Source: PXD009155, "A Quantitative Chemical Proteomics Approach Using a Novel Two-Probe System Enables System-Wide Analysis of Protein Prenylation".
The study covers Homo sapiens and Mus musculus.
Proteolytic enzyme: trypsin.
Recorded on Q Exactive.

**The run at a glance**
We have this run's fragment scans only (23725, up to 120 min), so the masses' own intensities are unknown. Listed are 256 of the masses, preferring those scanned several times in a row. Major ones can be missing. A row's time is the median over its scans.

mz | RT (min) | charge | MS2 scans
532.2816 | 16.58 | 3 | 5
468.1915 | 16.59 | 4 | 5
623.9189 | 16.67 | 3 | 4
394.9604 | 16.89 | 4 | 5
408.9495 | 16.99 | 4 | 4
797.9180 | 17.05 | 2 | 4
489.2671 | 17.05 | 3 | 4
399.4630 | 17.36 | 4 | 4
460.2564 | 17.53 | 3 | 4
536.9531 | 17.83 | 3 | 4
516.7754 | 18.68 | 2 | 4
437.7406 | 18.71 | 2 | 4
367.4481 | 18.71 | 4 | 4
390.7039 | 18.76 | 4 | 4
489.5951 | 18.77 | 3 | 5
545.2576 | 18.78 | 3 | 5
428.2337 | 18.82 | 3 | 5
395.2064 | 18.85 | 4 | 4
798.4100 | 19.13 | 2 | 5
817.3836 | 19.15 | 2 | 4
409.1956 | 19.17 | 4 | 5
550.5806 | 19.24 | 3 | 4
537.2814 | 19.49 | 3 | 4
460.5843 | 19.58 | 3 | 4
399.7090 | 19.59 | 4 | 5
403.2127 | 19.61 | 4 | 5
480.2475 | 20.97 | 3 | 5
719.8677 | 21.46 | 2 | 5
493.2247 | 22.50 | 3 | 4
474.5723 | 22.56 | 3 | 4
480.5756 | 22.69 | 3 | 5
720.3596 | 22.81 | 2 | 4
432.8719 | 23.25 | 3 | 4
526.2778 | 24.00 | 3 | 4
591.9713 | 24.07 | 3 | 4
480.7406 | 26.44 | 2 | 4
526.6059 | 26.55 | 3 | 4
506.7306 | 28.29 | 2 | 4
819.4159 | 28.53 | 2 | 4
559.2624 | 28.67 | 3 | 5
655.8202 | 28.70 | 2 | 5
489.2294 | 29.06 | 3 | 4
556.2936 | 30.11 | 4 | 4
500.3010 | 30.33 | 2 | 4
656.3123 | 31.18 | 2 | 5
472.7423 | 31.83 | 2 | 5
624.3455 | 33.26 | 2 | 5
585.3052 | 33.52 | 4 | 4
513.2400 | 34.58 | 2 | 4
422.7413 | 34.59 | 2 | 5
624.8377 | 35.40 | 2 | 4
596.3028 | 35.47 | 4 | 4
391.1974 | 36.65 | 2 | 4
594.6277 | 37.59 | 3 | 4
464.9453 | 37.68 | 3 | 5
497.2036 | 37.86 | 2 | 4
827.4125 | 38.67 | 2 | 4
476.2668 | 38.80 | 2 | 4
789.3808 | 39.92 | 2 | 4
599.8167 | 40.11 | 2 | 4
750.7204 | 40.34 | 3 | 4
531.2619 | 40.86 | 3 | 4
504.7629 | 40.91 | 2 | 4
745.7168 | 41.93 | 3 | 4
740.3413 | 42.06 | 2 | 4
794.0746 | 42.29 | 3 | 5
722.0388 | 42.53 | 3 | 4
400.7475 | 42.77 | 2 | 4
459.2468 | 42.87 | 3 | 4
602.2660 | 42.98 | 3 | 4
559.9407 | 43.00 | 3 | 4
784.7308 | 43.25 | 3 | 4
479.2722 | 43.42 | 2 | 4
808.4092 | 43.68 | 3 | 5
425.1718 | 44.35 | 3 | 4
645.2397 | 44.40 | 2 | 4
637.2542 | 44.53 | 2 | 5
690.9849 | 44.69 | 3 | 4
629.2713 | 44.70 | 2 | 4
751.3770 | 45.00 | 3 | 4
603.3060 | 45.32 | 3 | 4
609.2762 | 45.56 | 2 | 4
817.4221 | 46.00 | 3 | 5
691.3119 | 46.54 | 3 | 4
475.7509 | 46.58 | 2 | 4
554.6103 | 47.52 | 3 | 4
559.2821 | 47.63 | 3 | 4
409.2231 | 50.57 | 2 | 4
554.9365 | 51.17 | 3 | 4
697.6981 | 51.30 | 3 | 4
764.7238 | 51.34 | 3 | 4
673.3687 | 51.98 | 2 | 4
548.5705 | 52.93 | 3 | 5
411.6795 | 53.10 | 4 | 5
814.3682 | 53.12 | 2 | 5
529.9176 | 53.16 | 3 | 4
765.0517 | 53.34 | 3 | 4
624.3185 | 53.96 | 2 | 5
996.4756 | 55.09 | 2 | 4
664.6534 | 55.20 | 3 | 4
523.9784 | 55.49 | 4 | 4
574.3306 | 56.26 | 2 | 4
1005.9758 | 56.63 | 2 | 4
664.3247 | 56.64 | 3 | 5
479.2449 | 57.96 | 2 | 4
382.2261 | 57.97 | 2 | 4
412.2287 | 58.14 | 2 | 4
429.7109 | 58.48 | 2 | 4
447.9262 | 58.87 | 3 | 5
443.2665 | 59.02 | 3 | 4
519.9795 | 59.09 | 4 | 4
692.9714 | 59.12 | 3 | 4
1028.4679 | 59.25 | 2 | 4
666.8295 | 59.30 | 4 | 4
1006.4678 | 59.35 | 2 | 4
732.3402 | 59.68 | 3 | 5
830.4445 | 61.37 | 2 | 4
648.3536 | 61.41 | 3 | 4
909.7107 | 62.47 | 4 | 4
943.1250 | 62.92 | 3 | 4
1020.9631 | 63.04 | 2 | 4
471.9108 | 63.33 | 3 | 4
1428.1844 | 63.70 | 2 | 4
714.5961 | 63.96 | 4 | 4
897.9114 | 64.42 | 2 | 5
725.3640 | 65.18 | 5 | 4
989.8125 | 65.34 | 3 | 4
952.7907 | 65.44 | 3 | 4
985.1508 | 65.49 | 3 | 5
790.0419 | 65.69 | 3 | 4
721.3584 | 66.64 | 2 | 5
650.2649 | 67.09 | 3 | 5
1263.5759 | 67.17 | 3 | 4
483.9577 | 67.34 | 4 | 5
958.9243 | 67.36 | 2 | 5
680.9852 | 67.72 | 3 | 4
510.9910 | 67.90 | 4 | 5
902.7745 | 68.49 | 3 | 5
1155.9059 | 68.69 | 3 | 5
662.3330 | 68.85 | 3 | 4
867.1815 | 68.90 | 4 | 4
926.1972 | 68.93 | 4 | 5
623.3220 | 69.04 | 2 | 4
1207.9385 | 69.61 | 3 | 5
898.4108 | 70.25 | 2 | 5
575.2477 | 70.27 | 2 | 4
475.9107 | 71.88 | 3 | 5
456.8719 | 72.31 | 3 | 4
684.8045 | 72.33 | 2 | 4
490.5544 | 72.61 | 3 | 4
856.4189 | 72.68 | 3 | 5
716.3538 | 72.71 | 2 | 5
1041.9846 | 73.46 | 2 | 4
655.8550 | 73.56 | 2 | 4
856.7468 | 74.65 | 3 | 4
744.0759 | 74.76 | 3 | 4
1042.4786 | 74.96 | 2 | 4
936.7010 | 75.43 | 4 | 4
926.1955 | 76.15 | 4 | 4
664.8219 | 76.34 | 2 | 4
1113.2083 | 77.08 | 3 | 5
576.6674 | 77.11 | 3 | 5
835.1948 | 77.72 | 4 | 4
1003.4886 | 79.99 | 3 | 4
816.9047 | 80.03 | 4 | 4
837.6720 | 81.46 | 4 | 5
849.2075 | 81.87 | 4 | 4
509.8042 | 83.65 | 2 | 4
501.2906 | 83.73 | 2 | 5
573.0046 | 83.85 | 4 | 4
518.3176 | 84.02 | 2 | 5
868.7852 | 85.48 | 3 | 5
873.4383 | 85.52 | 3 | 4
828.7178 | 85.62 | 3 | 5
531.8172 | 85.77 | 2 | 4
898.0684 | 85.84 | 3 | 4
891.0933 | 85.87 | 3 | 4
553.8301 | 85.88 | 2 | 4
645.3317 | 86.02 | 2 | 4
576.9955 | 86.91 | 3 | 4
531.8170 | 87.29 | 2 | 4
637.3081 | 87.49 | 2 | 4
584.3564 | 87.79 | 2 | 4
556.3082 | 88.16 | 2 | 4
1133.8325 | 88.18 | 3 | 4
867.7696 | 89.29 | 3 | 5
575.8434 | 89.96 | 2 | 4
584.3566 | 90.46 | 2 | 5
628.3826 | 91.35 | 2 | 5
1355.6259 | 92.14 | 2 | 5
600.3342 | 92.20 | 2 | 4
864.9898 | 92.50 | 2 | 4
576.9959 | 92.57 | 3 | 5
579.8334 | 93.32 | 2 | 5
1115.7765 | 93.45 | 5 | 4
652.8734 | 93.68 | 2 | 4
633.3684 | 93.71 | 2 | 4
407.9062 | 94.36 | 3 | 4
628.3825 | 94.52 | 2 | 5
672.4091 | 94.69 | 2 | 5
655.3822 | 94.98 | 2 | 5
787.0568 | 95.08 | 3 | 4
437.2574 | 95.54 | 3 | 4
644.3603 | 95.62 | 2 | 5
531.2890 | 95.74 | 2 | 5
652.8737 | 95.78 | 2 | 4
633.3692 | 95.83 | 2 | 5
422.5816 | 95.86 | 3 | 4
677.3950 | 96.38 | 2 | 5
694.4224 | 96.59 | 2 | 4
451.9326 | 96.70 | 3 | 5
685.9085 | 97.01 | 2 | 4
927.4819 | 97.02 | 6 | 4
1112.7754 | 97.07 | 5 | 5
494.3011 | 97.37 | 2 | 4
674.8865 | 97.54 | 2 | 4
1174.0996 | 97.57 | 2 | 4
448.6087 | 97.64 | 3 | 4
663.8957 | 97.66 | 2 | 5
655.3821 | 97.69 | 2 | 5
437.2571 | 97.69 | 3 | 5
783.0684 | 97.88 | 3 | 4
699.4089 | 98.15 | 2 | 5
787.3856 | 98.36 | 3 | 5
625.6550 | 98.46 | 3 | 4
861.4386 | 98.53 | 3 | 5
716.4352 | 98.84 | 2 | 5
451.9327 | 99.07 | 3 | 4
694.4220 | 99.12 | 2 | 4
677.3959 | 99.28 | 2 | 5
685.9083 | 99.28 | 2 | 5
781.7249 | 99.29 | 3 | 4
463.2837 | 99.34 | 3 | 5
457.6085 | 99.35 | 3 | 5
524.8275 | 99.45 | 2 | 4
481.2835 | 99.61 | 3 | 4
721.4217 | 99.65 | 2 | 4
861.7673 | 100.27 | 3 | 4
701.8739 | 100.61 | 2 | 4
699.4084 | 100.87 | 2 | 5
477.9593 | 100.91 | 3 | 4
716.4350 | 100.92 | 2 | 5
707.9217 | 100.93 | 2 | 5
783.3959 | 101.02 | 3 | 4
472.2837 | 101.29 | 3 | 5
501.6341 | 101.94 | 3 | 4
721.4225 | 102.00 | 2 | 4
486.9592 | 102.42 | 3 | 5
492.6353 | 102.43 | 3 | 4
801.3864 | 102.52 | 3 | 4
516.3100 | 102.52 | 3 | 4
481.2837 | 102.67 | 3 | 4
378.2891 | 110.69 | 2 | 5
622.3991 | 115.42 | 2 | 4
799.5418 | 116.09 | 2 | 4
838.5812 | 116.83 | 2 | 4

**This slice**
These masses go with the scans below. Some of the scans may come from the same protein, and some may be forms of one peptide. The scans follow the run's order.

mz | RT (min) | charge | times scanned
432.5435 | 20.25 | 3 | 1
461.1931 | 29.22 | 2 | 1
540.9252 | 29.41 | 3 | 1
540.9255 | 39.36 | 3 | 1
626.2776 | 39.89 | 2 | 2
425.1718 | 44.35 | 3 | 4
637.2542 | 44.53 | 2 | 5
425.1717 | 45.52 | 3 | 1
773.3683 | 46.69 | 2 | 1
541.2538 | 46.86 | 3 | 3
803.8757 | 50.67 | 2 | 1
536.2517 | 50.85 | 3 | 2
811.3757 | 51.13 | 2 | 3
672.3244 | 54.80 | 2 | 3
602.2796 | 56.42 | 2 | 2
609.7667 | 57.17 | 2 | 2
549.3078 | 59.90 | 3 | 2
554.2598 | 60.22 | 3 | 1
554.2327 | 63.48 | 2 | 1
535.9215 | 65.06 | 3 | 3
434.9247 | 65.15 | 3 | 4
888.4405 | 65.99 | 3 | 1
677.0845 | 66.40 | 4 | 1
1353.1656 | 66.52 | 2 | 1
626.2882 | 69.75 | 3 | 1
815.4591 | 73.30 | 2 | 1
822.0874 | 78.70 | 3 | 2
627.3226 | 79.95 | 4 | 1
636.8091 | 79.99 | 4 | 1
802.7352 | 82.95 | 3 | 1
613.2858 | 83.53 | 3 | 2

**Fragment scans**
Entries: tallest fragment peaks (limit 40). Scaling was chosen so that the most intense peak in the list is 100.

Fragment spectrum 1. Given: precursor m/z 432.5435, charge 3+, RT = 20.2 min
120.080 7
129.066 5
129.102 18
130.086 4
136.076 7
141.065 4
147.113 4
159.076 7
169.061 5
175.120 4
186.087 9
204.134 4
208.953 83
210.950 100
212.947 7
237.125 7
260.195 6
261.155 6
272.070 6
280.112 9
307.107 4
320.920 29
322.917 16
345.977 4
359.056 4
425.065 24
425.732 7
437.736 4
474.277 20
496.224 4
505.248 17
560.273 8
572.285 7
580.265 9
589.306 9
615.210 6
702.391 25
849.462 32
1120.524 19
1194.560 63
Match: TGQC[+57.0215]FIDRNGK
Confidence: confident, 99%
From: Avidin (AVD, P02701, Gallus gallus), a common contaminant
Explained peaks: 1194.560 [y10], 849.462 [y7], 702.391 [y6], 474.277 [y4], 1120.524 [y9-NH3], 129.102 [y1-H2O], 505.248 [y8^2], 589.306 [y5], 560.273 [y9-H2O^2], 159.076 [b2], 120.080 [Imm-F], 141.065 [b2-H2O], 204.134 [y2], 147.113 [y1], 130.086 [y1-NH3]

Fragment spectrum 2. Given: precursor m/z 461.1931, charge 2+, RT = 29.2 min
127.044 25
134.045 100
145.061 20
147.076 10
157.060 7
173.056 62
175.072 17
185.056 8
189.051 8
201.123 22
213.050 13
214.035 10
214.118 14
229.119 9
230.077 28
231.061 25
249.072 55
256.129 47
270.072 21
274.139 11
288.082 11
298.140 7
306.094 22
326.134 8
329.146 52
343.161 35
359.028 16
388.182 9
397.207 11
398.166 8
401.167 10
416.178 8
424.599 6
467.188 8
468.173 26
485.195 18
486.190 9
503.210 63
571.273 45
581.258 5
Match: SSVNDIGDD
Confidence: confident, 99%
From: Avidin (AVD, P02701, Gallus gallus), a common contaminant
Explained peaks: 134.045 [y1], 503.210 [b5], 173.056 [internal GD], 249.072 [y2], 329.146 [internal VND], 256.129 [b3-H2O], 343.161 [internal NDI], 230.077 [internal ND], 231.061 [y2-H2O], 306.094 [y3], 201.123 [internal DI-CO], 145.061 [internal GD-CO], 485.195 [b5-H2O], 175.072 [b2], 214.118 [internal VN], 288.082 [y3-H2O], 274.139 [b3], 147.076 [a2], 401.167 [y4-H2O], 388.182 [b4], 229.119 [internal DI], 416.178 [internal SVND], 157.060 [b2-H2O]

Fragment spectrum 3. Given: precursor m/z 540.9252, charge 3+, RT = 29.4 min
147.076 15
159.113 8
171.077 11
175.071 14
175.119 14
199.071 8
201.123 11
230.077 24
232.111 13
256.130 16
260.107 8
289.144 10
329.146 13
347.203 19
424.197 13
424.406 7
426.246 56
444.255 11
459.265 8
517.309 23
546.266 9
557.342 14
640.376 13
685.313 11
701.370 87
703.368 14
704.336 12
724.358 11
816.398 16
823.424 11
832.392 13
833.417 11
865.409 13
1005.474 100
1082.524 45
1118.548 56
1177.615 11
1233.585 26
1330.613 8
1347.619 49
Against scan 2, the neutral mass is about 699.38 Da heavier. Shared peaks include scan 2's b2. Shifted by that mass: scan 2's y1 to 833.417 (y6 here), y3 to 1005.474 (y8 here).
Match: SSVNDIGDDWK[+57.0215]ATR
Confidence: likely, 65%
Competing matches: SSVNDIGDD[+57.0215]WKATR, unlikely, 5%
Localization is not certain.
From: Avidin (AVD, P02701, Gallus gallus), a common contaminant, if the peptide is right
Explained peaks for the leading candidate: 1005.474 [y8], 701.370 [y5-NH3], 1118.548 [y9], 1347.619 [y11], 1233.585 [y10], 230.077 [internal ND], 347.203 [y3], 816.398 [y6-NH3], 256.130 [b3-H2O], 147.076 [a2], 175.119 [y1], 175.071 [b2], 329.146 [internal VND], 833.417 [y6]

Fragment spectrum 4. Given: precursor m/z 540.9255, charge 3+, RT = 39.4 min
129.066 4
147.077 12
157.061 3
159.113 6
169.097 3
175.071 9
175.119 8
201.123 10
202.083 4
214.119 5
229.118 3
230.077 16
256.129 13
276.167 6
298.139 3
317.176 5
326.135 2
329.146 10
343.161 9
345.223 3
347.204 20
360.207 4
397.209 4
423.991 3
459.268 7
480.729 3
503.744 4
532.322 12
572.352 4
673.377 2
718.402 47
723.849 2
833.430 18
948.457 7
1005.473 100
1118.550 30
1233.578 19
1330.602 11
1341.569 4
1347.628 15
Against scan 2, the neutral mass is about 699.38 Da heavier. Recurring here: scan 2's b2. Shifted by that mass: scan 2's y1 to 833.430 (y6 here), y2 to 948.457 (y7 here), y3 to 1005.473 (y8 here).
Match: SSVNDIGDDWK[+57.0215]ATR
Confidence: probable, 90%
From: Avidin (AVD, P02701, Gallus gallus), a common contaminant
Explained peaks: 1005.473 [y8], 718.402 [y5], 1118.550 [y9], 347.204 [y3], 1233.578 [y10], 833.430 [y6], 230.077 [internal ND], 1347.628 [y11], 256.129 [b3-H2O], 532.322 [y4], 147.077 [a2], 1330.602 [y11-NH3], 201.123 [internal DI-CO], 329.146 [internal VND], 343.161 [internal NDI], 175.071 [b2], 175.119 [y1], 948.457 [y7], 276.167 [y2], 214.119 [internal VN], 202.083 [internal ND-CO], 157.061 [b2-H2O], 229.118 [internal DI], 723.849 [y12^2]

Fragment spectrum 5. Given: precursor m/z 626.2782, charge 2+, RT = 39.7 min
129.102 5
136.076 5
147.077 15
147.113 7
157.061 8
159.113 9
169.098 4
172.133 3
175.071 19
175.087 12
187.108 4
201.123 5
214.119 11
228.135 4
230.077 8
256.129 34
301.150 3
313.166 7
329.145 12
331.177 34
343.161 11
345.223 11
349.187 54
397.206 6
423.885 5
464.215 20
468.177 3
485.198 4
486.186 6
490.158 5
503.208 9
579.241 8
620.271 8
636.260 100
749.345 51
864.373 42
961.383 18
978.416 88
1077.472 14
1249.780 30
Against scan 2, this peptide measures about 330.17 Da heavier. Recurring here: that scan's b2 and b5. Shifted by that mass: scan 2's y1 to 464.215 (y3 here), y2 to 579.241 (y4 here), y3 to 636.260 (y5 here).
Match: SSVNDIGDDW[+15.9949]K
Confidence: probable, 90%
From: Avidin (AVD, P02701, Gallus gallus), a common contaminant
Explained peaks: 636.260 [y5], 978.416 [y8], 349.187 [y2], 749.345 [y6], 864.373 [y7], 256.129 [b3-H2O], 331.177 [y2-H2O], 464.215 [y3], 175.071 [b2], 961.383 [y8-NH3], 147.077 [a2], 329.145 [internal VND], 343.161 [internal NDI], 214.119 [internal VN], 503.208 [b5], 159.113 [internal SV-CO], 579.241 [y4], 157.061 [b2-H2O], 230.077 [internal ND], 147.113 [y1], 486.186 [b5-NH3], 490.158 [internal GDDW[+15.9949]], 129.102 [y1-H2O], 187.108 [internal SV], 169.098 [internal SV-H2O], 485.198 [b5-H2O], 301.150 [internal SVN]

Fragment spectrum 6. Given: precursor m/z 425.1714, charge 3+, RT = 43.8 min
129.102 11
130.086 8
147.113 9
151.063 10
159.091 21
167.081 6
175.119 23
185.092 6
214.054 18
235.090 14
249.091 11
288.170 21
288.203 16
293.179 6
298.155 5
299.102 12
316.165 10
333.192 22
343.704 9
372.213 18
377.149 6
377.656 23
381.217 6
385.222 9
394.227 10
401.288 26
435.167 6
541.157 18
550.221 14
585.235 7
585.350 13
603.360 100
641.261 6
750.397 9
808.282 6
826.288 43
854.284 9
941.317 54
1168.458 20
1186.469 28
Match: SSVNDIGDDWK with a calcium ion in place of two protons (+37.947 Da) (unlocalised)
Confidence: probable, 90%
From: Avidin (AVD, P02701, Gallus gallus), a common contaminant
Explained peaks: 941.317 [b9], 826.288 [b8], 1186.469 [y10], 333.192 [y2], 159.091 [Imm-W], 1168.458 [y10-H2O], 541.157 [b5], 550.221 [y9^2], 129.102 [y1-H2O], 316.165 [y2-NH3], 147.113 [y1], 130.086 [y1-NH3], 808.282 [b8-H2O]

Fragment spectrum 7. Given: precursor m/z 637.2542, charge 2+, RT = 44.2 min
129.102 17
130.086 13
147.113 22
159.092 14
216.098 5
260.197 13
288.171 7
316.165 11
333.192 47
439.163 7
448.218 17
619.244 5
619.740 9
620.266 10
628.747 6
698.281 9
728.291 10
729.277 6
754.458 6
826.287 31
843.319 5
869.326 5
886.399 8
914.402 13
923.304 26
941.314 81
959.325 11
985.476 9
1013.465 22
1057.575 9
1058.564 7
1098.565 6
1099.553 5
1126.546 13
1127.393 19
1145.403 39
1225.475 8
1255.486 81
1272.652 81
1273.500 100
Match: SSVNDIGDDWK, carrying a calcium ion in place of two protons (+37.947 Da) at an undetermined site
Confidence: possible, 40%
From: Avidin (AVD, P02701, Gallus gallus), a common contaminant, if the peptide is right
Explained peaks: 1273.500 [parent], 941.314 [b9], 333.192 [y2], 826.287 [b8], 923.304 [b9-H2O], 147.113 [y1], 1127.393 [b10], 129.102 [y1-H2O], 448.218 [y3], 159.092 [Imm-W], 130.086 [y1-NH3], 316.165 [y2-NH3], 620.266 [y5]

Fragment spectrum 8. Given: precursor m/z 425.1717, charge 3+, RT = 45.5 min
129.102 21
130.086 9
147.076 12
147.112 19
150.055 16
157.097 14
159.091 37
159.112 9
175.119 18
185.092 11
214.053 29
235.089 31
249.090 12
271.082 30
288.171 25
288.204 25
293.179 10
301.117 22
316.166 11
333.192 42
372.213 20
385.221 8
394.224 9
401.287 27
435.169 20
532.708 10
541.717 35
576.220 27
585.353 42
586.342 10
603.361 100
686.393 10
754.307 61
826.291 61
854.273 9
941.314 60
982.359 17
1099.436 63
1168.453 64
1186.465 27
Same precursor as scan 6, but 2 min later. A modification may sit on another residue here, which would move the fragments between the two sites. Shared peaks include that scan's b8, b9, y1, y2 and y10.
Match: SSVNDIGDDWK and a calcium ion in place of two protons (+37.947 Da), position not fixed by the fragments
Confidence: probable, 90%
From: Avidin (AVD, P02701, Gallus gallus), a common contaminant
Explained peaks: 1168.453 [y10-H2O], 1099.436 [y9], 826.291 [b8], 941.314 [b9], 333.192 [y2], 159.091 [Imm-W], 1186.465 [y10], 129.102 [y1-H2O], 147.112 [y1], 982.359 [y8-H2O], 147.076 [a2], 316.166 [y2-NH3], 130.086 [y1-NH3]

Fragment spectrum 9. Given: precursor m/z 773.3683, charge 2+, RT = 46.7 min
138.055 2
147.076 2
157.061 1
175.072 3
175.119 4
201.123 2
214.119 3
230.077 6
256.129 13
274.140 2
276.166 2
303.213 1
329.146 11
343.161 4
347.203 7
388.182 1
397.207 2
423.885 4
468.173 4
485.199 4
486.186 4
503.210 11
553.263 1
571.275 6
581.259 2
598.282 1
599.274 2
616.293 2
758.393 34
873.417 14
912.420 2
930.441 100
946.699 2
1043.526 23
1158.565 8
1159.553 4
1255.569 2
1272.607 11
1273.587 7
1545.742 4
Compared with scan 4, the neutral mass is about 75.03 Da lighter. Shared peaks include scan 4's b2, y1, y2 and y3. Moved by the same mass: scan 4's y6 to 758.393, y7 to 873.417, y8 to 930.441, y9 to 1043.526.
Match: SSVNDIGDD[-18.0106]WKATR
Confidence: likely, 75%
From: Avidin (AVD, P02701, Gallus gallus), a common contaminant, if the peptide is right
Explained peaks: 930.441 [y8], 758.393 [y6], 1043.526 [y9], 873.417 [y7], 256.129 [b3-H2O], 503.210 [b5], 329.146 [internal VND], 347.203 [y3], 230.077 [internal ND], 343.161 [internal NDI], 485.199 [b5-H2O], 175.119 [y1], 486.186 [b5-NH3], 175.072 [b2], 214.119 [internal VN], 276.166 [y2], 1255.569 [y11-NH3], 616.293 [b6], 147.076 [a2], 274.140 [b3], 157.061 [b2-H2O], 598.282 [b6-H2O], 388.182 [b4]

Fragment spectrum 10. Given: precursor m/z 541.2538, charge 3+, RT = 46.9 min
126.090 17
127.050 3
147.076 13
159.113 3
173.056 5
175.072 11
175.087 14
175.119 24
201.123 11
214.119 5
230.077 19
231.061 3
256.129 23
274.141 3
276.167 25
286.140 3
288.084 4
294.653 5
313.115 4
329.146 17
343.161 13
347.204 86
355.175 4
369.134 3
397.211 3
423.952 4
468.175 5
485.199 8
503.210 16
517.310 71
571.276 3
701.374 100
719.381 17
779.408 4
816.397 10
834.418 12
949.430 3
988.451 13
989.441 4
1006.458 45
Against scan 4, this peptide measures about 0.98 Da heavier. The peaks in common include that scan's b2, y1, y2 and y3. Moved by the same mass: scan 4's y5 to 719.381, y6 to 834.418, y7 to 949.430, y8 to 1006.458.
Match: SSVNDIGDDWK[+58.0055]ATR
Confidence: likely, 75%
From: Avidin (AVD, P02701, Gallus gallus), a common contaminant, if the peptide is right
Explained peaks: 701.374 [y5-H2O], 347.204 [y3], 1006.458 [y8], 276.167 [y2], 175.119 [y1], 256.129 [b3-H2O], 230.077 [internal ND], 719.381 [y5], 329.146 [internal VND], 503.210 [b5], 147.076 [a2], 988.451 [y8-H2O], 343.161 [internal NDI], 834.418 [y6], 175.072 [b2], 816.397 [y6-H2O], 485.199 [b5-H2O], 214.119 [internal VN], 173.056 [internal GD], 288.084 [internal GDD], 989.441 [y8-NH3], 286.140 [internal DIG], 949.430 [y7], 274.141 [b3], 231.061 [internal DD]

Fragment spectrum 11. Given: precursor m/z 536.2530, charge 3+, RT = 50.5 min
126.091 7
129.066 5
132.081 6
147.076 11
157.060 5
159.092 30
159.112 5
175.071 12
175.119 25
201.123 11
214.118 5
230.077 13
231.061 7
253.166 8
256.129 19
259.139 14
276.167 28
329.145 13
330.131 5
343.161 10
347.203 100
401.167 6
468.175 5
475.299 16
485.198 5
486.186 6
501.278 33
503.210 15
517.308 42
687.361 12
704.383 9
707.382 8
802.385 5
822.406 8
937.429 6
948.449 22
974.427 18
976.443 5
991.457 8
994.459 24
Relative to scan 4, the neutral mass is about 14.02 Da lighter. The peaks in common include scan 4's b2, y1, y2 and y3. Moved by the same mass: scan 4's y5 to 704.383, y8 to 991.457.
Match: SSVNDIGDDWK[+43.0058]ATR
Confidence: probable, 90%
From: Avidin (AVD, P02701, Gallus gallus), a common contaminant
Explained peaks: 347.203 [y3], 501.278 [y4-NH3], 159.092 [Imm-W], 276.167 [y2], 175.119 [y1], 256.129 [b3-H2O], 974.427 [y8-NH3], 503.210 [b5], 259.139 [y2-NH3], 329.145 [internal VND], 230.077 [internal ND], 687.361 [y5-NH3], 175.071 [b2], 147.076 [a2], 343.161 [internal NDI], 704.383 [y5], 991.457 [y8], 231.061 [internal DD], 486.186 [b5-NH3], 401.167 [internal DIGD], 214.118 [internal VN], 157.060 [b2-H2O], 485.198 [b5-H2O], 802.385 [y6-NH3]

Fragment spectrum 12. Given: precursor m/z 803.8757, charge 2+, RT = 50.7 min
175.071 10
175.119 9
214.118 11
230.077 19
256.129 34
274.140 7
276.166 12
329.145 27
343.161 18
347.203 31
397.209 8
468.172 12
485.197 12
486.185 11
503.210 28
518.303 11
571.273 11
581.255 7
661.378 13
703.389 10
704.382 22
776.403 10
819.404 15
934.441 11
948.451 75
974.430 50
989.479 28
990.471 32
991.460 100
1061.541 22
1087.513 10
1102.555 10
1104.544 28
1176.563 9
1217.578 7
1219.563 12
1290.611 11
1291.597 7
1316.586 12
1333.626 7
Same neutral mass as scan 11, in a different charge state and at about the same time. Recurring here: scan 11's b2, b5, y1, y2, y3, y5 and y8.
Match: SSVNDIGDDWK[+43.0058]ATR
Confidence: probable, 90%
From: Avidin (AVD, P02701, Gallus gallus), a common contaminant
Explained peaks: 991.460 [y8], 974.430 [y8-NH3], 256.129 [b3-H2O], 347.203 [y3], 503.210 [b5], 1104.544 [y9], 329.145 [internal VND], 704.382 [y5], 230.077 [internal ND], 343.161 [internal NDI], 819.404 [y6], 1219.563 [y10], 485.197 [b5-H2O], 1316.586 [y11-NH3], 276.166 [y2], 934.441 [y7], 518.303 [y4], 486.185 [b5-NH3], 214.118 [internal VN], 1087.513 [y9-NH3], 175.071 [b2], 175.119 [y1], 274.140 [b3]

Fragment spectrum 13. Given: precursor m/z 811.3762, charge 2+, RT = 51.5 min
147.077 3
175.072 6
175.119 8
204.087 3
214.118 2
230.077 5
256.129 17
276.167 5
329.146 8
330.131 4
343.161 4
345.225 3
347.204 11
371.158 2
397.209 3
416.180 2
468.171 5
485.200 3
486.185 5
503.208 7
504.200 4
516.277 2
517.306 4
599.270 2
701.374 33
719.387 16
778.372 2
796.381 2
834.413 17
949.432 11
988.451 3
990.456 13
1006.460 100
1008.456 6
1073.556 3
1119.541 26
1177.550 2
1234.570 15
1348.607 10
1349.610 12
Compared with scan 4, the neutral mass is about 0.98 Da heavier. Shared peaks include that scan's b2, y1, y2 and y3. Moved by the same mass: scan 4's y5 to 719.387, y6 to 834.413, y7 to 949.432, y8 to 1006.460, y9 to 1119.541.
Match: SSVNDIGDDWK[+58.0055]ATR
Confidence: likely, 75%
From: Avidin (AVD, P02701, Gallus gallus), a common contaminant, if the peptide is right
Explained peaks: 1006.460 [y8], 701.374 [y5-H2O], 1119.541 [y9], 834.413 [y6], 256.129 [b3-H2O], 719.387 [y5], 1234.570 [y10], 1349.610 [y11 isotope], 347.204 [y3], 949.432 [y7], 1348.607 [y11], 329.146 [internal VND], 175.119 [y1], 503.208 [b5], 175.072 [b2], 230.077 [internal ND], 276.167 [y2], 486.185 [b5-NH3], 343.161 [internal NDI], 988.451 [y8-H2O], 485.200 [b5-H2O], 147.077 [a2], 371.158 [b4-NH3], 416.180 [internal SVND], 214.118 [internal VN], 599.270 [b6-NH3], 516.277 [y4-NH3]

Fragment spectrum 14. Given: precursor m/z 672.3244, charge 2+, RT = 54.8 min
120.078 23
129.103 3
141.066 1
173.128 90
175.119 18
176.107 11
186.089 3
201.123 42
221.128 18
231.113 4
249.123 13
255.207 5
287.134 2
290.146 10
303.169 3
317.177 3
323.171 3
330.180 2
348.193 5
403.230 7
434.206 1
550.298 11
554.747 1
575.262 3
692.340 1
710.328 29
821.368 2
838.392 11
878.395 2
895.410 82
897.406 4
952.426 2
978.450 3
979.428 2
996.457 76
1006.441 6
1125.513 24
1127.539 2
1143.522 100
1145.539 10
Match: TVFTGQC[+57.0215]FIDR
Confidence: confident, 99%
From: Avidin (AVD, P02701, Gallus gallus), a common contaminant
Explained peaks: 1143.522 [y9], 173.128 [a2], 895.410 [y7], 996.457 [y8], 201.123 [b2], 710.328 [y5], 1125.513 [y9-H2O], 175.119 [y1], 221.128 [internal FT-CO], 249.123 [internal FT], 838.392 [y6], 550.298 [y4], 290.146 [y2], 403.230 [y3], 348.193 [b3], 231.113 [internal FT-H2O], 978.450 [y8-H2O], 186.089 [internal GQ], 287.134 [internal TGQ], 821.368 [y6-NH3], 330.180 [b3-H2O], 979.428 [y8-NH3], 434.206 [internal FTGQ]

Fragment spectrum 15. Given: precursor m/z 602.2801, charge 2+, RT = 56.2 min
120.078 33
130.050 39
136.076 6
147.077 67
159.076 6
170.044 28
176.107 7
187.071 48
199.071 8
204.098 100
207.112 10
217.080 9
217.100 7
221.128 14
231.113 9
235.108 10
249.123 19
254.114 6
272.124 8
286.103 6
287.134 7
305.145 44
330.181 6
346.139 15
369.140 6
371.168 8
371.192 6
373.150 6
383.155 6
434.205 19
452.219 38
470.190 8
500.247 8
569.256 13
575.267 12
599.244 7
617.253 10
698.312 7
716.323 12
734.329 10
Match: FSESTTVFTGQ
Confidence: confident, 99%
From: Avidin (AVD, P02701, Gallus gallus), a common contaminant
Explained peaks: 204.098 [y2], 147.077 [y1], 187.071 [y2-NH3], 305.145 [y3], 130.050 [y1-NH3], 452.219 [y4], 434.205 [y4-H2O], 249.123 [internal FT], 346.139 [b3-H2O], 221.128 [internal FT-CO], 207.112 [a2], 235.108 [b2], 734.329 [b7-H2O], 231.113 [internal FT-H2O], 217.080 [internal SE], 199.071 [internal SE-H2O], 287.134 [y3-H2O], 217.100 [b2-H2O], 159.076 [internal TG]

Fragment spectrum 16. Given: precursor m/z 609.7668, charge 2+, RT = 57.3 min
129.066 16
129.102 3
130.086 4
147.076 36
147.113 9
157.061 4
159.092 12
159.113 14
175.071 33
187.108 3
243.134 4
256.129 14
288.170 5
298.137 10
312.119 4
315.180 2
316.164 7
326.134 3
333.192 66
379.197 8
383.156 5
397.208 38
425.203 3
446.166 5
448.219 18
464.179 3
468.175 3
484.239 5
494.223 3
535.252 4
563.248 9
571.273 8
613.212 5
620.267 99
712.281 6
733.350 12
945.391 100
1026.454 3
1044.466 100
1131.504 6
Relative to scan 5, the neutral mass is about 33.02 Da lighter. The peaks in common include that scan's b2 and y1. Moved by the same mass: that scan's y8 to 945.391.
Match: SSVN[-17.0265]DIGDDWK
Confidence: likely, 75%
From: Avidin (AVD, P02701, Gallus gallus), a common contaminant, if the peptide is right
Explained peaks: 945.391 [y8], 1044.466 [y9], 620.267 [y5], 333.192 [y2], 147.076 [a2], 175.071 [b2], 448.219 [y3], 159.113 [internal SV-CO], 256.129 [b3-H2O], 159.092 [Imm-W], 733.350 [y6], 147.113 [y1], 563.248 [y4], 316.164 [y2-NH3], 1131.504 [y10], 383.156 [internal N[-17.0265]DIG], 312.119 [internal VN[-17.0265]D], 130.086 [y1-NH3], 157.061 [b2-H2O], 468.175 [b5-H2O], 425.203 [internal VN[-17.0265]DI], 129.102 [y1-H2O], 326.134 [internal N[-17.0265]DI], 1026.454 [y9-H2O], 187.108 [internal SV], 315.180 [y2-H2O]

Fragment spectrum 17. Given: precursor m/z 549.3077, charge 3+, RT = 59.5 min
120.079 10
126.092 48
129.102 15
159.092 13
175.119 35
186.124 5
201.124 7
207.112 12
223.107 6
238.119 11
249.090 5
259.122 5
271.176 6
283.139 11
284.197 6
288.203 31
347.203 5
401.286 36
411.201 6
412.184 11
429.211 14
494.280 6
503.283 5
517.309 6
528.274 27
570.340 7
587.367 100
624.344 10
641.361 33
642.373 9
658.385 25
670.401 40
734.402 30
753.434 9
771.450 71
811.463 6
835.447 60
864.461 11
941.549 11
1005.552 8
Match: NGKEVLK[+42.0106]TM[+15.9949]WLLR
Confidence: probable, 90%
From: Avidin (AVD, P02701, Gallus gallus), a common contaminant
Explained peaks: 587.367 [y4], 771.450 [y6-CH4SO], 835.447 [y6], 126.092 [Imm-K(ac)-NH3], 670.401 [y5-CH4SO], 401.286 [y3], 175.119 [y1], 641.361 [b6], 288.203 [y2], 734.402 [y5], 528.274 [b5], 429.211 [b4], 159.092 [Imm-W], 941.549 [y7-CH4SO], 412.184 [b4-NH3], 283.139 [b3-NH3], 1005.552 [y7], 570.340 [y4-NH3], 811.463 [b7], 284.197 [internal LK[+42.0106]], 271.176 [y2-NH3], 411.201 [b4-H2O], 494.280 [y7-H2O^2], 249.090 [internal TM[+15.9949]], 186.124 [internal GK], 503.283 [y7^2]

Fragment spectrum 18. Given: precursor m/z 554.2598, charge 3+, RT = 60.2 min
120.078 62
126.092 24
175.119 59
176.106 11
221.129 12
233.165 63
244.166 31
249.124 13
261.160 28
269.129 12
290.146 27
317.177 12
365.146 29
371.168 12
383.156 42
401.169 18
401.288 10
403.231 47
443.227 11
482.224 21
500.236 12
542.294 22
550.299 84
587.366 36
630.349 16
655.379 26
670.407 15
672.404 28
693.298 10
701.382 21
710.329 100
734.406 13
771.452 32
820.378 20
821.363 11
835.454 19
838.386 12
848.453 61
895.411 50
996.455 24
Against scan 14, this peptide measures about 317.12 Da heavier. The peaks in common include that scan's y1, y2, y3, y4, y5, y6, y7 and y8.
Match: ESTTVFTGQC[+57.0215]FIDR
Confidence: confident, 99%
From: Avidin (AVD, P02701, Gallus gallus), a common contaminant
Explained peaks: 710.329 [y5], 550.299 [y4], 233.165 [internal FI-CO], 175.119 [y1], 895.411 [y7], 403.231 [y3], 261.160 [internal FI], 290.146 [y2], 996.455 [y8], 820.378 [y6-H2O], 401.169 [b4-H2O], 249.124 [internal FT], 221.129 [internal FT-CO], 500.236 [b5-H2O], 838.386 [y6], 821.363 [y6-NH3], 693.298 [y5-NH3]

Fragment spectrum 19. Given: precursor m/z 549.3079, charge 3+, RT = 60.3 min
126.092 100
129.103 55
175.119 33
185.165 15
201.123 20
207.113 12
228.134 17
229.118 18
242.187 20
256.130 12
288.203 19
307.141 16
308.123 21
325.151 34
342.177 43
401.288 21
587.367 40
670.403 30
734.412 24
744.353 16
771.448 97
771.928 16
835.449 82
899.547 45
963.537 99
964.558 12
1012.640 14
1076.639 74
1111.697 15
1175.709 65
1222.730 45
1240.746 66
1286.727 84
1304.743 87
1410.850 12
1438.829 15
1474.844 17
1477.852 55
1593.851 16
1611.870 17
The same precursor as scan 17. A modification may sit on another residue here, which would move the fragments between the two sites. Recurring here: scan 17's y1, y2, y3, y4 and y6.
Match: NGK[+42.0106]EVLKTM[+15.9949]WLLR
Confidence: probable, 85%
From: Avidin (AVD, P02701, Gallus gallus), a common contaminant
Explained peaks: 126.092 [Imm-K(ac)-NH3], 963.537 [y7], 771.448 [y6-CH4SO], 1304.743 [y10], 1286.727 [y10-H2O], 835.449 [y6], 1076.639 [y8], 1240.746 [y10-CH4SO], 1175.709 [y9], 899.547 [y7-CH4SO], 342.177 [b3], 587.367 [y4], 325.151 [b3-NH3], 175.119 [y1], 670.403 [y5-CH4SO], 401.288 [y3], 201.123 [internal EV-CO], 242.187 [internal LK], 288.203 [y2], 229.118 [internal EV], 1474.844 [y11], 228.134 [internal GK[+42.0106]], 1111.697 [y9-CH4SO], 1410.850 [y11-CH4SO]

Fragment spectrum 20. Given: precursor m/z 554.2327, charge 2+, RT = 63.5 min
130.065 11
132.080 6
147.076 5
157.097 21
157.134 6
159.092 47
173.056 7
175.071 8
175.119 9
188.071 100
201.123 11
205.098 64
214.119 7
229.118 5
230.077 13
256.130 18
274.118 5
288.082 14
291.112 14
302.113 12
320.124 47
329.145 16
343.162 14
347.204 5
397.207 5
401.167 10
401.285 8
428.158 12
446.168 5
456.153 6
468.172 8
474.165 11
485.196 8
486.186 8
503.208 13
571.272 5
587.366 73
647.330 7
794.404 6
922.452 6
Relative to scan 2, the neutral mass is about 186.08 Da heavier. The peaks in common include that scan's b2 and b5. Shifted by that mass: scan 2's y1 to 320.124 (y2 here).
Match: SSVNDIGDDW
Confidence: probable, 90%
From: Avidin (AVD, P02701, Gallus gallus), a common contaminant
Explained peaks: 205.098 [y1], 320.124 [y2], 159.092 [Imm-W], 256.130 [b3-H2O], 329.145 [internal VND], 343.162 [internal NDI], 288.082 [internal GDD], 503.208 [b5], 302.113 [y2-H2O], 474.165 [y4-H2O], 401.167 [internal DIGD], 485.196 [b5-H2O], 175.071 [b2], 486.186 [b5-NH3], 147.076 [a2]

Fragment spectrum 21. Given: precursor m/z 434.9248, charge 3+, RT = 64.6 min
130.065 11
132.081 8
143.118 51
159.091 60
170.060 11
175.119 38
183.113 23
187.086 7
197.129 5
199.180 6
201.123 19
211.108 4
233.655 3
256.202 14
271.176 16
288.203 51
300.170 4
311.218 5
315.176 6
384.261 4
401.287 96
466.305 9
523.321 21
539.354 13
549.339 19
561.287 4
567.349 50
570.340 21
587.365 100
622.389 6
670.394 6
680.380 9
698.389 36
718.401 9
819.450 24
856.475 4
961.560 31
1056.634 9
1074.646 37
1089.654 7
Against scan 17, the neutral mass is about 343.15 Da lighter. The peaks in common include that scan's y1, y2, y3 and y4.
Match: EVLK[+14.0157]TMWLLR
Confidence: probable, 90%
From: Avidin (AVD, P02701, Gallus gallus), a common contaminant
Explained peaks: 587.365 [y4], 401.287 [y3], 159.091 [Imm-W], 288.203 [y2], 567.349 [b5-H2O], 175.119 [y1], 1074.646 [y8], 698.389 [b6-H2O], 961.560 [y7], 819.450 [y6], 570.340 [y4-NH3], 201.123 [a2], 271.176 [y2-NH3], 256.202 [internal LK[+14.0157]], 466.305 [b4-H2O], 718.401 [y5], 1056.634 [y8-H2O], 300.170 [internal WL], 384.261 [y3-NH3], 211.108 [b2-H2O], 561.287 [internal K[+14.0157]TMW], 233.655 [b4-H2O^2]

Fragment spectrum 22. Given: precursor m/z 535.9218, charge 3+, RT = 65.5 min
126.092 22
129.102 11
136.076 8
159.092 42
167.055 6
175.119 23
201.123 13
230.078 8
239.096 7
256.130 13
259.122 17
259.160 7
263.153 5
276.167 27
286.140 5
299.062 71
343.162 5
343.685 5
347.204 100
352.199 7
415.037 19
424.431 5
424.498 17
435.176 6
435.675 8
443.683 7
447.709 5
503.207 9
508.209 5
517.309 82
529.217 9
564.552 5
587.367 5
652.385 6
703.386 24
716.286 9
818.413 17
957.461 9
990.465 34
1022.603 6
Relative to scan 4, this peptide measures about 15.01 Da lighter. Shared peaks include scan 4's y1, y2 and y3. Moved by the same mass: that scan's y4 to 517.309, y5 to 703.386, y6 to 818.413, y8 to 990.465.
Match: SSVNDIGDDWK[+42.0106]ATR
Confidence: probable, 90%
From: Avidin (AVD, P02701, Gallus gallus), a common contaminant
Explained peaks: 347.204 [y3], 517.309 [y4], 159.092 [Imm-W], 990.465 [y8], 276.167 [y2], 703.386 [y5], 175.119 [y1], 126.092 [Imm-K(ac)-NH3], 818.413 [y6], 256.130 [b3-H2O], 503.207 [b5], 230.078 [internal ND], 352.199 [y5^2], 259.160 [y4^2], 343.162 [internal NDI], 286.140 [internal DIG], 343.685 [y5-NH3^2]

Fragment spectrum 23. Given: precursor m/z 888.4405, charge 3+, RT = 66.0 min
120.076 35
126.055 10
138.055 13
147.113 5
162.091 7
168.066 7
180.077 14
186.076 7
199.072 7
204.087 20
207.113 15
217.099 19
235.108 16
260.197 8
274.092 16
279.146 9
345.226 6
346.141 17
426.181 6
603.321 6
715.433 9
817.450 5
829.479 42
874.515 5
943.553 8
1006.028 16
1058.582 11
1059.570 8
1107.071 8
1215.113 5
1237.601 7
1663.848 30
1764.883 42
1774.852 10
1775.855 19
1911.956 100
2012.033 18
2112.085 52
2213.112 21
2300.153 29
Compared with scan 15, this peptide measures about 1459.75 Da heavier. Recurring here: that scan's b2. Moved by the same mass: scan 15's y2 to 1663.848 (y14 here), y3 to 1764.883 (y15 here), y4 to 1911.956 (y16 here).
Match: FSESTTVFTGQC[+57.0215]FIDRNGKEVLK
Confidence: confident, 99%
From: Avidin (AVD, P02701, Gallus gallus), a common contaminant
Explained peaks: 1911.956 [y16], 2112.085 [y18], 1764.883 [y15], 1663.848 [y14], 2300.153 [y20], 2213.112 [y19], 217.099 [b2-H2O], 346.141 [b3-H2O], 1006.028 [y17^2], 235.108 [b2], 207.113 [a2], 1058.582 [y9], 943.553 [y8], 260.197 [y2], 1107.071 [y19^2], 1215.113 [y21^2], 147.113 [y1]

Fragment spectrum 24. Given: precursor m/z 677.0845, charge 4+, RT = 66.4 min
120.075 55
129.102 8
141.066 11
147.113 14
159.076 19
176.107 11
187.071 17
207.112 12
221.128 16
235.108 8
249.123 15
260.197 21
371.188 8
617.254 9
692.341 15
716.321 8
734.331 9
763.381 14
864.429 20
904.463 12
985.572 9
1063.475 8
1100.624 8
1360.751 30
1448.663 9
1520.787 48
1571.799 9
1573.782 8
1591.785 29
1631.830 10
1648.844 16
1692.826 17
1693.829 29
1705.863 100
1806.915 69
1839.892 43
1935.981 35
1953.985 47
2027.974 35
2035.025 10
Against scan 23, the neutral mass is about 42.01 Da heavier. The peaks in common include scan 23's b2, y1 and y2. Shifted by that mass: scan 23's y8 to 985.572, y14 to 1705.863, y15 to 1806.915, y16 to 1953.985.
Match: FSESTTVFTGQC[+57.0215]FIDRNGK[+42.0106]EVLK
Confidence: likely, 70%
From: Avidin (AVD, P02701, Gallus gallus), a common contaminant, if the peptide is right
Explained peaks: 1705.863 [y14], 1806.915 [y15], 1520.787 [y12], 1953.985 [y16], 1935.981 [y16-H2O], 1360.751 [y11], 260.197 [y2], 159.076 [internal TG], 1648.844 [y13], 221.128 [internal FT-CO], 249.123 [internal FT], 147.113 [y1], 207.112 [a2], 141.066 [internal TG-H2O], 1631.830 [y13-NH3], 2035.025 [y17-H2O], 985.572 [y8], 734.331 [b7-H2O], 129.102 [y1-H2O], 235.108 [b2]

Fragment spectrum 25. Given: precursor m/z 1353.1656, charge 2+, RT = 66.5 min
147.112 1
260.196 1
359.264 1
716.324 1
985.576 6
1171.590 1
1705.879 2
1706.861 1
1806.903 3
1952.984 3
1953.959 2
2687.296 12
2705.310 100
Match: FSESTTVFTGQC[+57.0215]FIDRNGK[+42.0106]EVLK
Confidence: unlikely, 35%
From: Avidin (AVD, P02701, Gallus gallus), a common contaminant, if the peptide is right
Explained peaks: 2705.310 [parent], 985.576 [y8], 1806.903 [y15], 260.196 [y2], 359.264 [y3], 147.112 [y1], 1171.590 [y20^2]

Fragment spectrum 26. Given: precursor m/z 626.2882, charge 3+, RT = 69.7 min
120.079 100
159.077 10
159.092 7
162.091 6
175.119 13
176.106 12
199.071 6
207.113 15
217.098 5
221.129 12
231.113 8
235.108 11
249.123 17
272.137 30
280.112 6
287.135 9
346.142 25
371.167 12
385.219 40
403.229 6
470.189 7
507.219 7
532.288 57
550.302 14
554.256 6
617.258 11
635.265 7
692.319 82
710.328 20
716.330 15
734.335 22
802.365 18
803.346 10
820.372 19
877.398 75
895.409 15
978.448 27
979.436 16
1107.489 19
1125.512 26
Relative to scan 15, the neutral mass is about 673.30 Da heavier. Recurring here: scan 15's b2. Moved by the same mass: that scan's y1 to 820.372 (y6 here), y2 to 877.398 (y7 here), y3 to 978.448 (y8 here), y4 to 1125.512 (y9 here).
Match: FSESTTVFTGQC[+57.0215]FID[-18.0106]R
Confidence: probable, 90%
From: Avidin (AVD, P02701, Gallus gallus), a common contaminant
Explained peaks: 120.079 [Imm-F], 692.319 [y5], 877.398 [y7], 532.288 [y4], 385.219 [y3], 272.137 [y2], 978.448 [y8], 1125.512 [y9], 346.142 [b3-H2O], 734.335 [b7-H2O], 820.372 [y6], 802.365 [y6-H2O], 249.123 [internal FT], 207.113 [a2], 175.119 [y1], 221.129 [internal FT-CO], 235.108 [b2], 159.077 [internal TG], 803.346 [y6-NH3], 287.135 [internal TGQ], 231.113 [internal FT-H2O], 635.265 [b6-H2O], 554.256 [y9-H2O^2], 217.098 [b2-H2O]

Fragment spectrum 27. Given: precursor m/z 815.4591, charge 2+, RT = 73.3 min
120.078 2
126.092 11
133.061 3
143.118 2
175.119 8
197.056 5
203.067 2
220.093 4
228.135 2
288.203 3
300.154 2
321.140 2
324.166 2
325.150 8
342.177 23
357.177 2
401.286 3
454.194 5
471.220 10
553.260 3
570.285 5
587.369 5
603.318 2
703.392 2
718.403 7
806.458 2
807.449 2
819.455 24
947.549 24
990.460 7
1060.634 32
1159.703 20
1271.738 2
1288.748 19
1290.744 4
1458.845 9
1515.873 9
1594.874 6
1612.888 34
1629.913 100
Compared with scan 17, this peptide measures about 16.00 Da lighter. Shared peaks include scan 17's y1, y2, y3 and y4. Shifted by that mass: that scan's y5 to 718.403, y6 to 819.455.
Match: NGK[+42.0106]EVLKTMWLLR
Confidence: probable, 90%
From: Avidin (AVD, P02701, Gallus gallus), a common contaminant
Explained peaks: 1629.913 [parent], 1060.634 [y8], 947.549 [y7], 819.455 [y6], 342.177 [b3], 1159.703 [y9], 1288.748 [y10], 126.092 [Imm-K(ac)-NH3], 471.220 [b4], 1515.873 [y12], 1458.845 [y11], 325.150 [b3-NH3], 175.119 [y1], 718.403 [y5], 454.194 [b4-NH3], 587.369 [y4], 570.285 [b5], 401.286 [y3], 553.260 [b5-NH3], 288.203 [y2], 228.135 [internal GK[+42.0106]], 324.166 [b3-H2O], 357.177 [internal GK[+42.0106]E], 143.118 [Imm-K(ac)], 300.154 [internal K[+42.0106]E], 806.458 [parent-H2O^2]

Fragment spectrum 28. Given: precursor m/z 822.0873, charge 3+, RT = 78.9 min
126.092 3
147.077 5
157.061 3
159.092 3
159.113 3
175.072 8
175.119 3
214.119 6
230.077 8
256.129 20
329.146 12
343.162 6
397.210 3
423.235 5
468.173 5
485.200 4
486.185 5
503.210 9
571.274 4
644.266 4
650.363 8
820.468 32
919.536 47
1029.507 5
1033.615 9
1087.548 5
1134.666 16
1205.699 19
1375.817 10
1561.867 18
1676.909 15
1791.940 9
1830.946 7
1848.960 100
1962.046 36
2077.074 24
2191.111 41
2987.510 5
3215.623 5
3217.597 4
Compared with scan 4, this peptide measures about 843.49 Da heavier. The peaks in common include that scan's b2 and y1. Shifted by that mass: that scan's y4 to 1375.817 (y12 here), y6 to 1676.909 (y14 here), y7 to 1791.940 (y15 here), y8 to 1848.960 (y16 here), y9 to 1962.046 (y17 here).
Match: SSVNDIGDDWKATRVGINIFTR
Confidence: confident, 99%
From: Avidin (AVD, P02701, Gallus gallus), a common contaminant
Explained peaks: 1848.960 [y16], 919.536 [y8], 2191.111 [y19], 1962.046 [y17], 820.468 [y7], 2077.074 [y18], 256.129 [b3-H2O], 1676.909 [y14], 329.146 [internal VND], 1375.817 [y12], 1791.940 [y15], 503.210 [b5], 175.072 [b2], 650.363 [y5], 230.077 [internal ND], 1830.946 [y16-H2O], 343.162 [internal NDI], 214.119 [internal VN], 486.185 [b5-NH3], 147.077 [a2], 423.235 [y3], 1087.548 [y19-NH3^2], 485.200 [b5-H2O], 159.092 [Imm-W], 175.119 [y1], 157.061 [b2-H2O]

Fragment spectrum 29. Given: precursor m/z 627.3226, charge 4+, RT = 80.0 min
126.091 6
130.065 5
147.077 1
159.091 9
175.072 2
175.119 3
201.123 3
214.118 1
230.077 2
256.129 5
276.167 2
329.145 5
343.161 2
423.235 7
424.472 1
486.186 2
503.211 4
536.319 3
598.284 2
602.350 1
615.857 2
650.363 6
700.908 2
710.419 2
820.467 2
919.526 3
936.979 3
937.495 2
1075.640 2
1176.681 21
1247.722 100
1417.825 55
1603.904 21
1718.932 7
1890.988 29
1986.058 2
Against scan 28, this peptide measures about 42.02 Da heavier. Shared peaks include that scan's b2, b5, y1, y3, y5 and y7. Moved by the same mass: scan 28's y12 to 1417.825, y14 to 1718.932, y16 to 1890.988.
Match: SSVNDIGDDWK[+42.0106]ATRVGINIFTR
Confidence: likely, 70%
From: Avidin (AVD, P02701, Gallus gallus), a common contaminant, if the peptide is right
Explained peaks: 1247.722 [y11], 1417.825 [y12], 1890.988 [y16], 1176.681 [y10], 1603.904 [y13], 159.091 [Imm-W], 423.235 [y3], 1718.932 [y14], 650.363 [y5], 126.091 [Imm-K(ac)-NH3], 256.129 [b3-H2O], 329.145 [internal VND], 503.211 [b5], 536.319 [y4], 175.119 [y1], 230.077 [internal ND], 700.908 [y12-NH3^2], 1075.640 [y9], 175.072 [b2], 486.186 [b5-NH3], 598.284 [b6-H2O], 615.857 [y11-NH3^2], 276.167 [y2], 820.467 [y7], 343.161 [internal NDI], 1986.058 [y17-H2O], 147.077 [a2], 214.118 [internal VN]

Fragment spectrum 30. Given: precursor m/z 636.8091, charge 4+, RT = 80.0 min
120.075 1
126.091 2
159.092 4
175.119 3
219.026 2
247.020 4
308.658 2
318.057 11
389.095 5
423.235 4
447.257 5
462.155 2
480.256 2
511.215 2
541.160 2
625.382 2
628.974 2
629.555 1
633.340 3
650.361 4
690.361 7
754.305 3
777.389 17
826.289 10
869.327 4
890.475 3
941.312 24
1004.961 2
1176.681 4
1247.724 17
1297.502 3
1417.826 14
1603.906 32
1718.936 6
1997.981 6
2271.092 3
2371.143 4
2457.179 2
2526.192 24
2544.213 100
Match: S[+79.9663]SVNDIGDDWKATRVGINIFTR
Confidence: possible, 40%
Competing matches: SS[+79.9663]VNDIGDDWKATRVGINIFTR, possible, 40%
Localization is not certain.
From: Avidin (AVD, P02701, Gallus gallus), a common contaminant, if the peptide is right
Explained peaks for the leading candidate: 2544.213 [parent], 1247.724 [y11], 423.235 [y3], 650.361 [y5], 1176.681 [y10], 159.092 [Imm-W], 175.119 [y1], 633.340 [y5-NH3], 1297.502 [b11], 1004.961 [b18^2]

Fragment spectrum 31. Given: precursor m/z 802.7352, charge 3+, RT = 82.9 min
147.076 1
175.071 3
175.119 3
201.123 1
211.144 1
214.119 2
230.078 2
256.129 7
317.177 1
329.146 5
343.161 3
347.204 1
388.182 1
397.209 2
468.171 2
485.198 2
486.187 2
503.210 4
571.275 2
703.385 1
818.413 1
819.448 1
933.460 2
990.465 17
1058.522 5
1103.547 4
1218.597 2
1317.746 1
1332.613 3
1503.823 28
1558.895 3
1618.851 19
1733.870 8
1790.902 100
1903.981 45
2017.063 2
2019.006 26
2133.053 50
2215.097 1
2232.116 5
Match: TMWLLRSSVNDIGDDWK[+42.0106]ATR
Confidence: unlikely, 35%
From: Avidin (AVD, P02701, Gallus gallus), a common contaminant, if the peptide is right
Explained peaks: 990.465 [y8], 2232.116 [b19], 1103.547 [y9], 175.119 [y1], 1332.613 [y11], 933.460 [y7], 1218.597 [y10], 347.204 [y3], 703.385 [y5], 818.413 [y6]

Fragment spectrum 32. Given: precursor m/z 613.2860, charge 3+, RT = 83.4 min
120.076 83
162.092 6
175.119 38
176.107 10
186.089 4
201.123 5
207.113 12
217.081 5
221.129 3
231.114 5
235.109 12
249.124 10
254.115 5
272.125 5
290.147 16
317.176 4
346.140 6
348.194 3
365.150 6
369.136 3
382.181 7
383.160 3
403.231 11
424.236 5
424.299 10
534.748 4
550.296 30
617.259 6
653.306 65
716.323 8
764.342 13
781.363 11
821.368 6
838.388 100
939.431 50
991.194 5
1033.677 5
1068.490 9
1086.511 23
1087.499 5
Against scan 26, the neutral mass is about 39.01 Da lighter. Shared peaks include scan 26's b2 and y1. Moved by the same mass: scan 26's y5 to 653.306, y6 to 781.363, y7 to 838.388, y8 to 939.431, y9 to 1086.511.
Match: FSESTTVFTGQCFIDR
Confidence: confident, 99%
From: Avidin (AVD, P02701, Gallus gallus), a common contaminant
Explained peaks: 838.388 [y7], 653.306 [y5], 939.431 [y8], 175.119 [y1], 550.296 [y4], 1086.511 [y9], 290.147 [y2], 764.342 [y6-NH3], 235.109 [b2], 207.113 [a2], 781.363 [y6], 403.231 [y3], 249.124 [internal FT], 1068.490 [y9-H2O], 382.181 [y6-H2O^2], 821.368 [y7-NH3], 346.140 [b3-H2O], 231.114 [internal FT-H2O], 201.123 [internal TV], 217.081 [internal SE], 186.089 [internal GQ], 534.748 [y9-H2O^2], 221.129 [internal FT-CO], 348.194 [internal TVF]

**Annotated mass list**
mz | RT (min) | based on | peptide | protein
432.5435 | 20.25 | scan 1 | TGQC[+57.0215]FIDRNGK | AVD of Gallus gallus, a contaminant
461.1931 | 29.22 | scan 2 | SSVNDIGDD | AVD of Gallus gallus, a contaminant
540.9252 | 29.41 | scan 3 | SSVNDIGDDWK[+57.0215]ATR (uncertain) | AVD of Gallus gallus, a contaminant, if the peptide is right
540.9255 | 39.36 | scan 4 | SSVNDIGDDWK[+57.0215]ATR | AVD of Gallus gallus, a contaminant
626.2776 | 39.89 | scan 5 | SSVNDIGDDW[+15.9949]K | AVD of Gallus gallus, a contaminant
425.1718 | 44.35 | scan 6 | SSVNDIGDDWK plus a calcium ion in place of two protons (+37.947 Da), site not determined | AVD of Gallus gallus, a contaminant
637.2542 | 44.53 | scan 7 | SSVNDIGDDWK plus a calcium ion in place of two protons (+37.947 Da), site not determined (only a guess) | AVD of Gallus gallus, a contaminant, if the peptide is right
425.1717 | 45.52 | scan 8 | SSVNDIGDDWK with a calcium ion in place of two protons (+37.947 Da) (unlocalised) | AVD of Gallus gallus, a contaminant
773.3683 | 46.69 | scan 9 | SSVNDIGDD[-18.0106]WKATR (uncertain) | AVD of Gallus gallus, a contaminant, if the peptide is right
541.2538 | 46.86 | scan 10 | SSVNDIGDDWK[+58.0055]ATR (uncertain) | AVD of Gallus gallus, a contaminant, if the peptide is right
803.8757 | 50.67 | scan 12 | SSVNDIGDDWK[+43.0058]ATR | AVD of Gallus gallus, a contaminant
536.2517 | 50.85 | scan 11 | SSVNDIGDDWK[+43.0058]ATR | AVD of Gallus gallus, a contaminant
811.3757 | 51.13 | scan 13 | SSVNDIGDDWK[+58.0055]ATR (uncertain) | AVD of Gallus gallus, a contaminant, if the peptide is right
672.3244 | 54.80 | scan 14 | TVFTGQC[+57.0215]FIDR | AVD of Gallus gallus, a contaminant
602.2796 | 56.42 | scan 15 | FSESTTVFTGQ | AVD of Gallus gallus, a contaminant
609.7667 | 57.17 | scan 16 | SSVN[-17.0265]DIGDDWK (uncertain) | AVD of Gallus gallus, a contaminant, if the peptide is right
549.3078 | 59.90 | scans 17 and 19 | NGKEVLK[+42.0106]TM[+15.9949]WLLR | AVD of Gallus gallus, a contaminant
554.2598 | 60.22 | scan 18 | ESTTVFTGQC[+57.0215]FIDR | AVD of Gallus gallus, a contaminant
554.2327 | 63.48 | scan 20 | SSVNDIGDDW | AVD of Gallus gallus, a contaminant
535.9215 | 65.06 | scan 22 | SSVNDIGDDWK[+42.0106]ATR | AVD of Gallus gallus, a contaminant
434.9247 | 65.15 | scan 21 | EVLK[+14.0157]TMWLLR | AVD of Gallus gallus, a contaminant
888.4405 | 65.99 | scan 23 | FSESTTVFTGQC[+57.0215]FIDRNGKEVLK | AVD of Gallus gallus, a contaminant
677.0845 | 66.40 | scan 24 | FSESTTVFTGQC[+57.0215]FIDRNGK[+42.0106]EVLK (uncertain) | AVD of Gallus gallus, a contaminant, if the peptide is right
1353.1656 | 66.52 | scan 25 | FSESTTVFTGQC[+57.0215]FIDRNGK[+42.0106]EVLK (only a guess) | AVD of Gallus gallus, a contaminant, if the peptide is right
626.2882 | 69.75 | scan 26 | FSESTTVFTGQC[+57.0215]FID[-18.0106]R | AVD of Gallus gallus, a contaminant
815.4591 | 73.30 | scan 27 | NGK[+42.0106]EVLKTMWLLR | AVD of Gallus gallus, a contaminant
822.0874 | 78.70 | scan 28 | SSVNDIGDDWKATRVGINIFTR | AVD of Gallus gallus, a contaminant
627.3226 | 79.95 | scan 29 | SSVNDIGDDWK[+42.0106]ATRVGINIFTR (uncertain) | AVD of Gallus gallus, a contaminant, if the peptide is right
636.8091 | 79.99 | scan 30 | S[+79.9663]SVNDIGDDWKATRVGINIFTR (only a guess) | AVD of Gallus gallus, a contaminant, if the peptide is right
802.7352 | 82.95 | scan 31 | TMWLLRSSVNDIGDDWK[+42.0106]ATR (only a guess) | AVD of Gallus gallus, a contaminant, if the peptide is right
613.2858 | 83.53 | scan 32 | FSESTTVFTGQCFIDR | AVD of Gallus gallus, a contaminant

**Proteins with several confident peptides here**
- Scans 1, 2, 4, 5, 6, 8, 11, 12, 14, 15, 17, 18, 19, 20, 21, 22, 23, 26, 27, 28 and 32: 13 peptides of Avidin (AVD, P02701, Gallus gallus), a common contaminant. These scans cover residues 96-146 of its 152 residues. Scans 3, 7, 9, 10, 13, 16, 24, 25, 29, 30 and 31 may belong here too.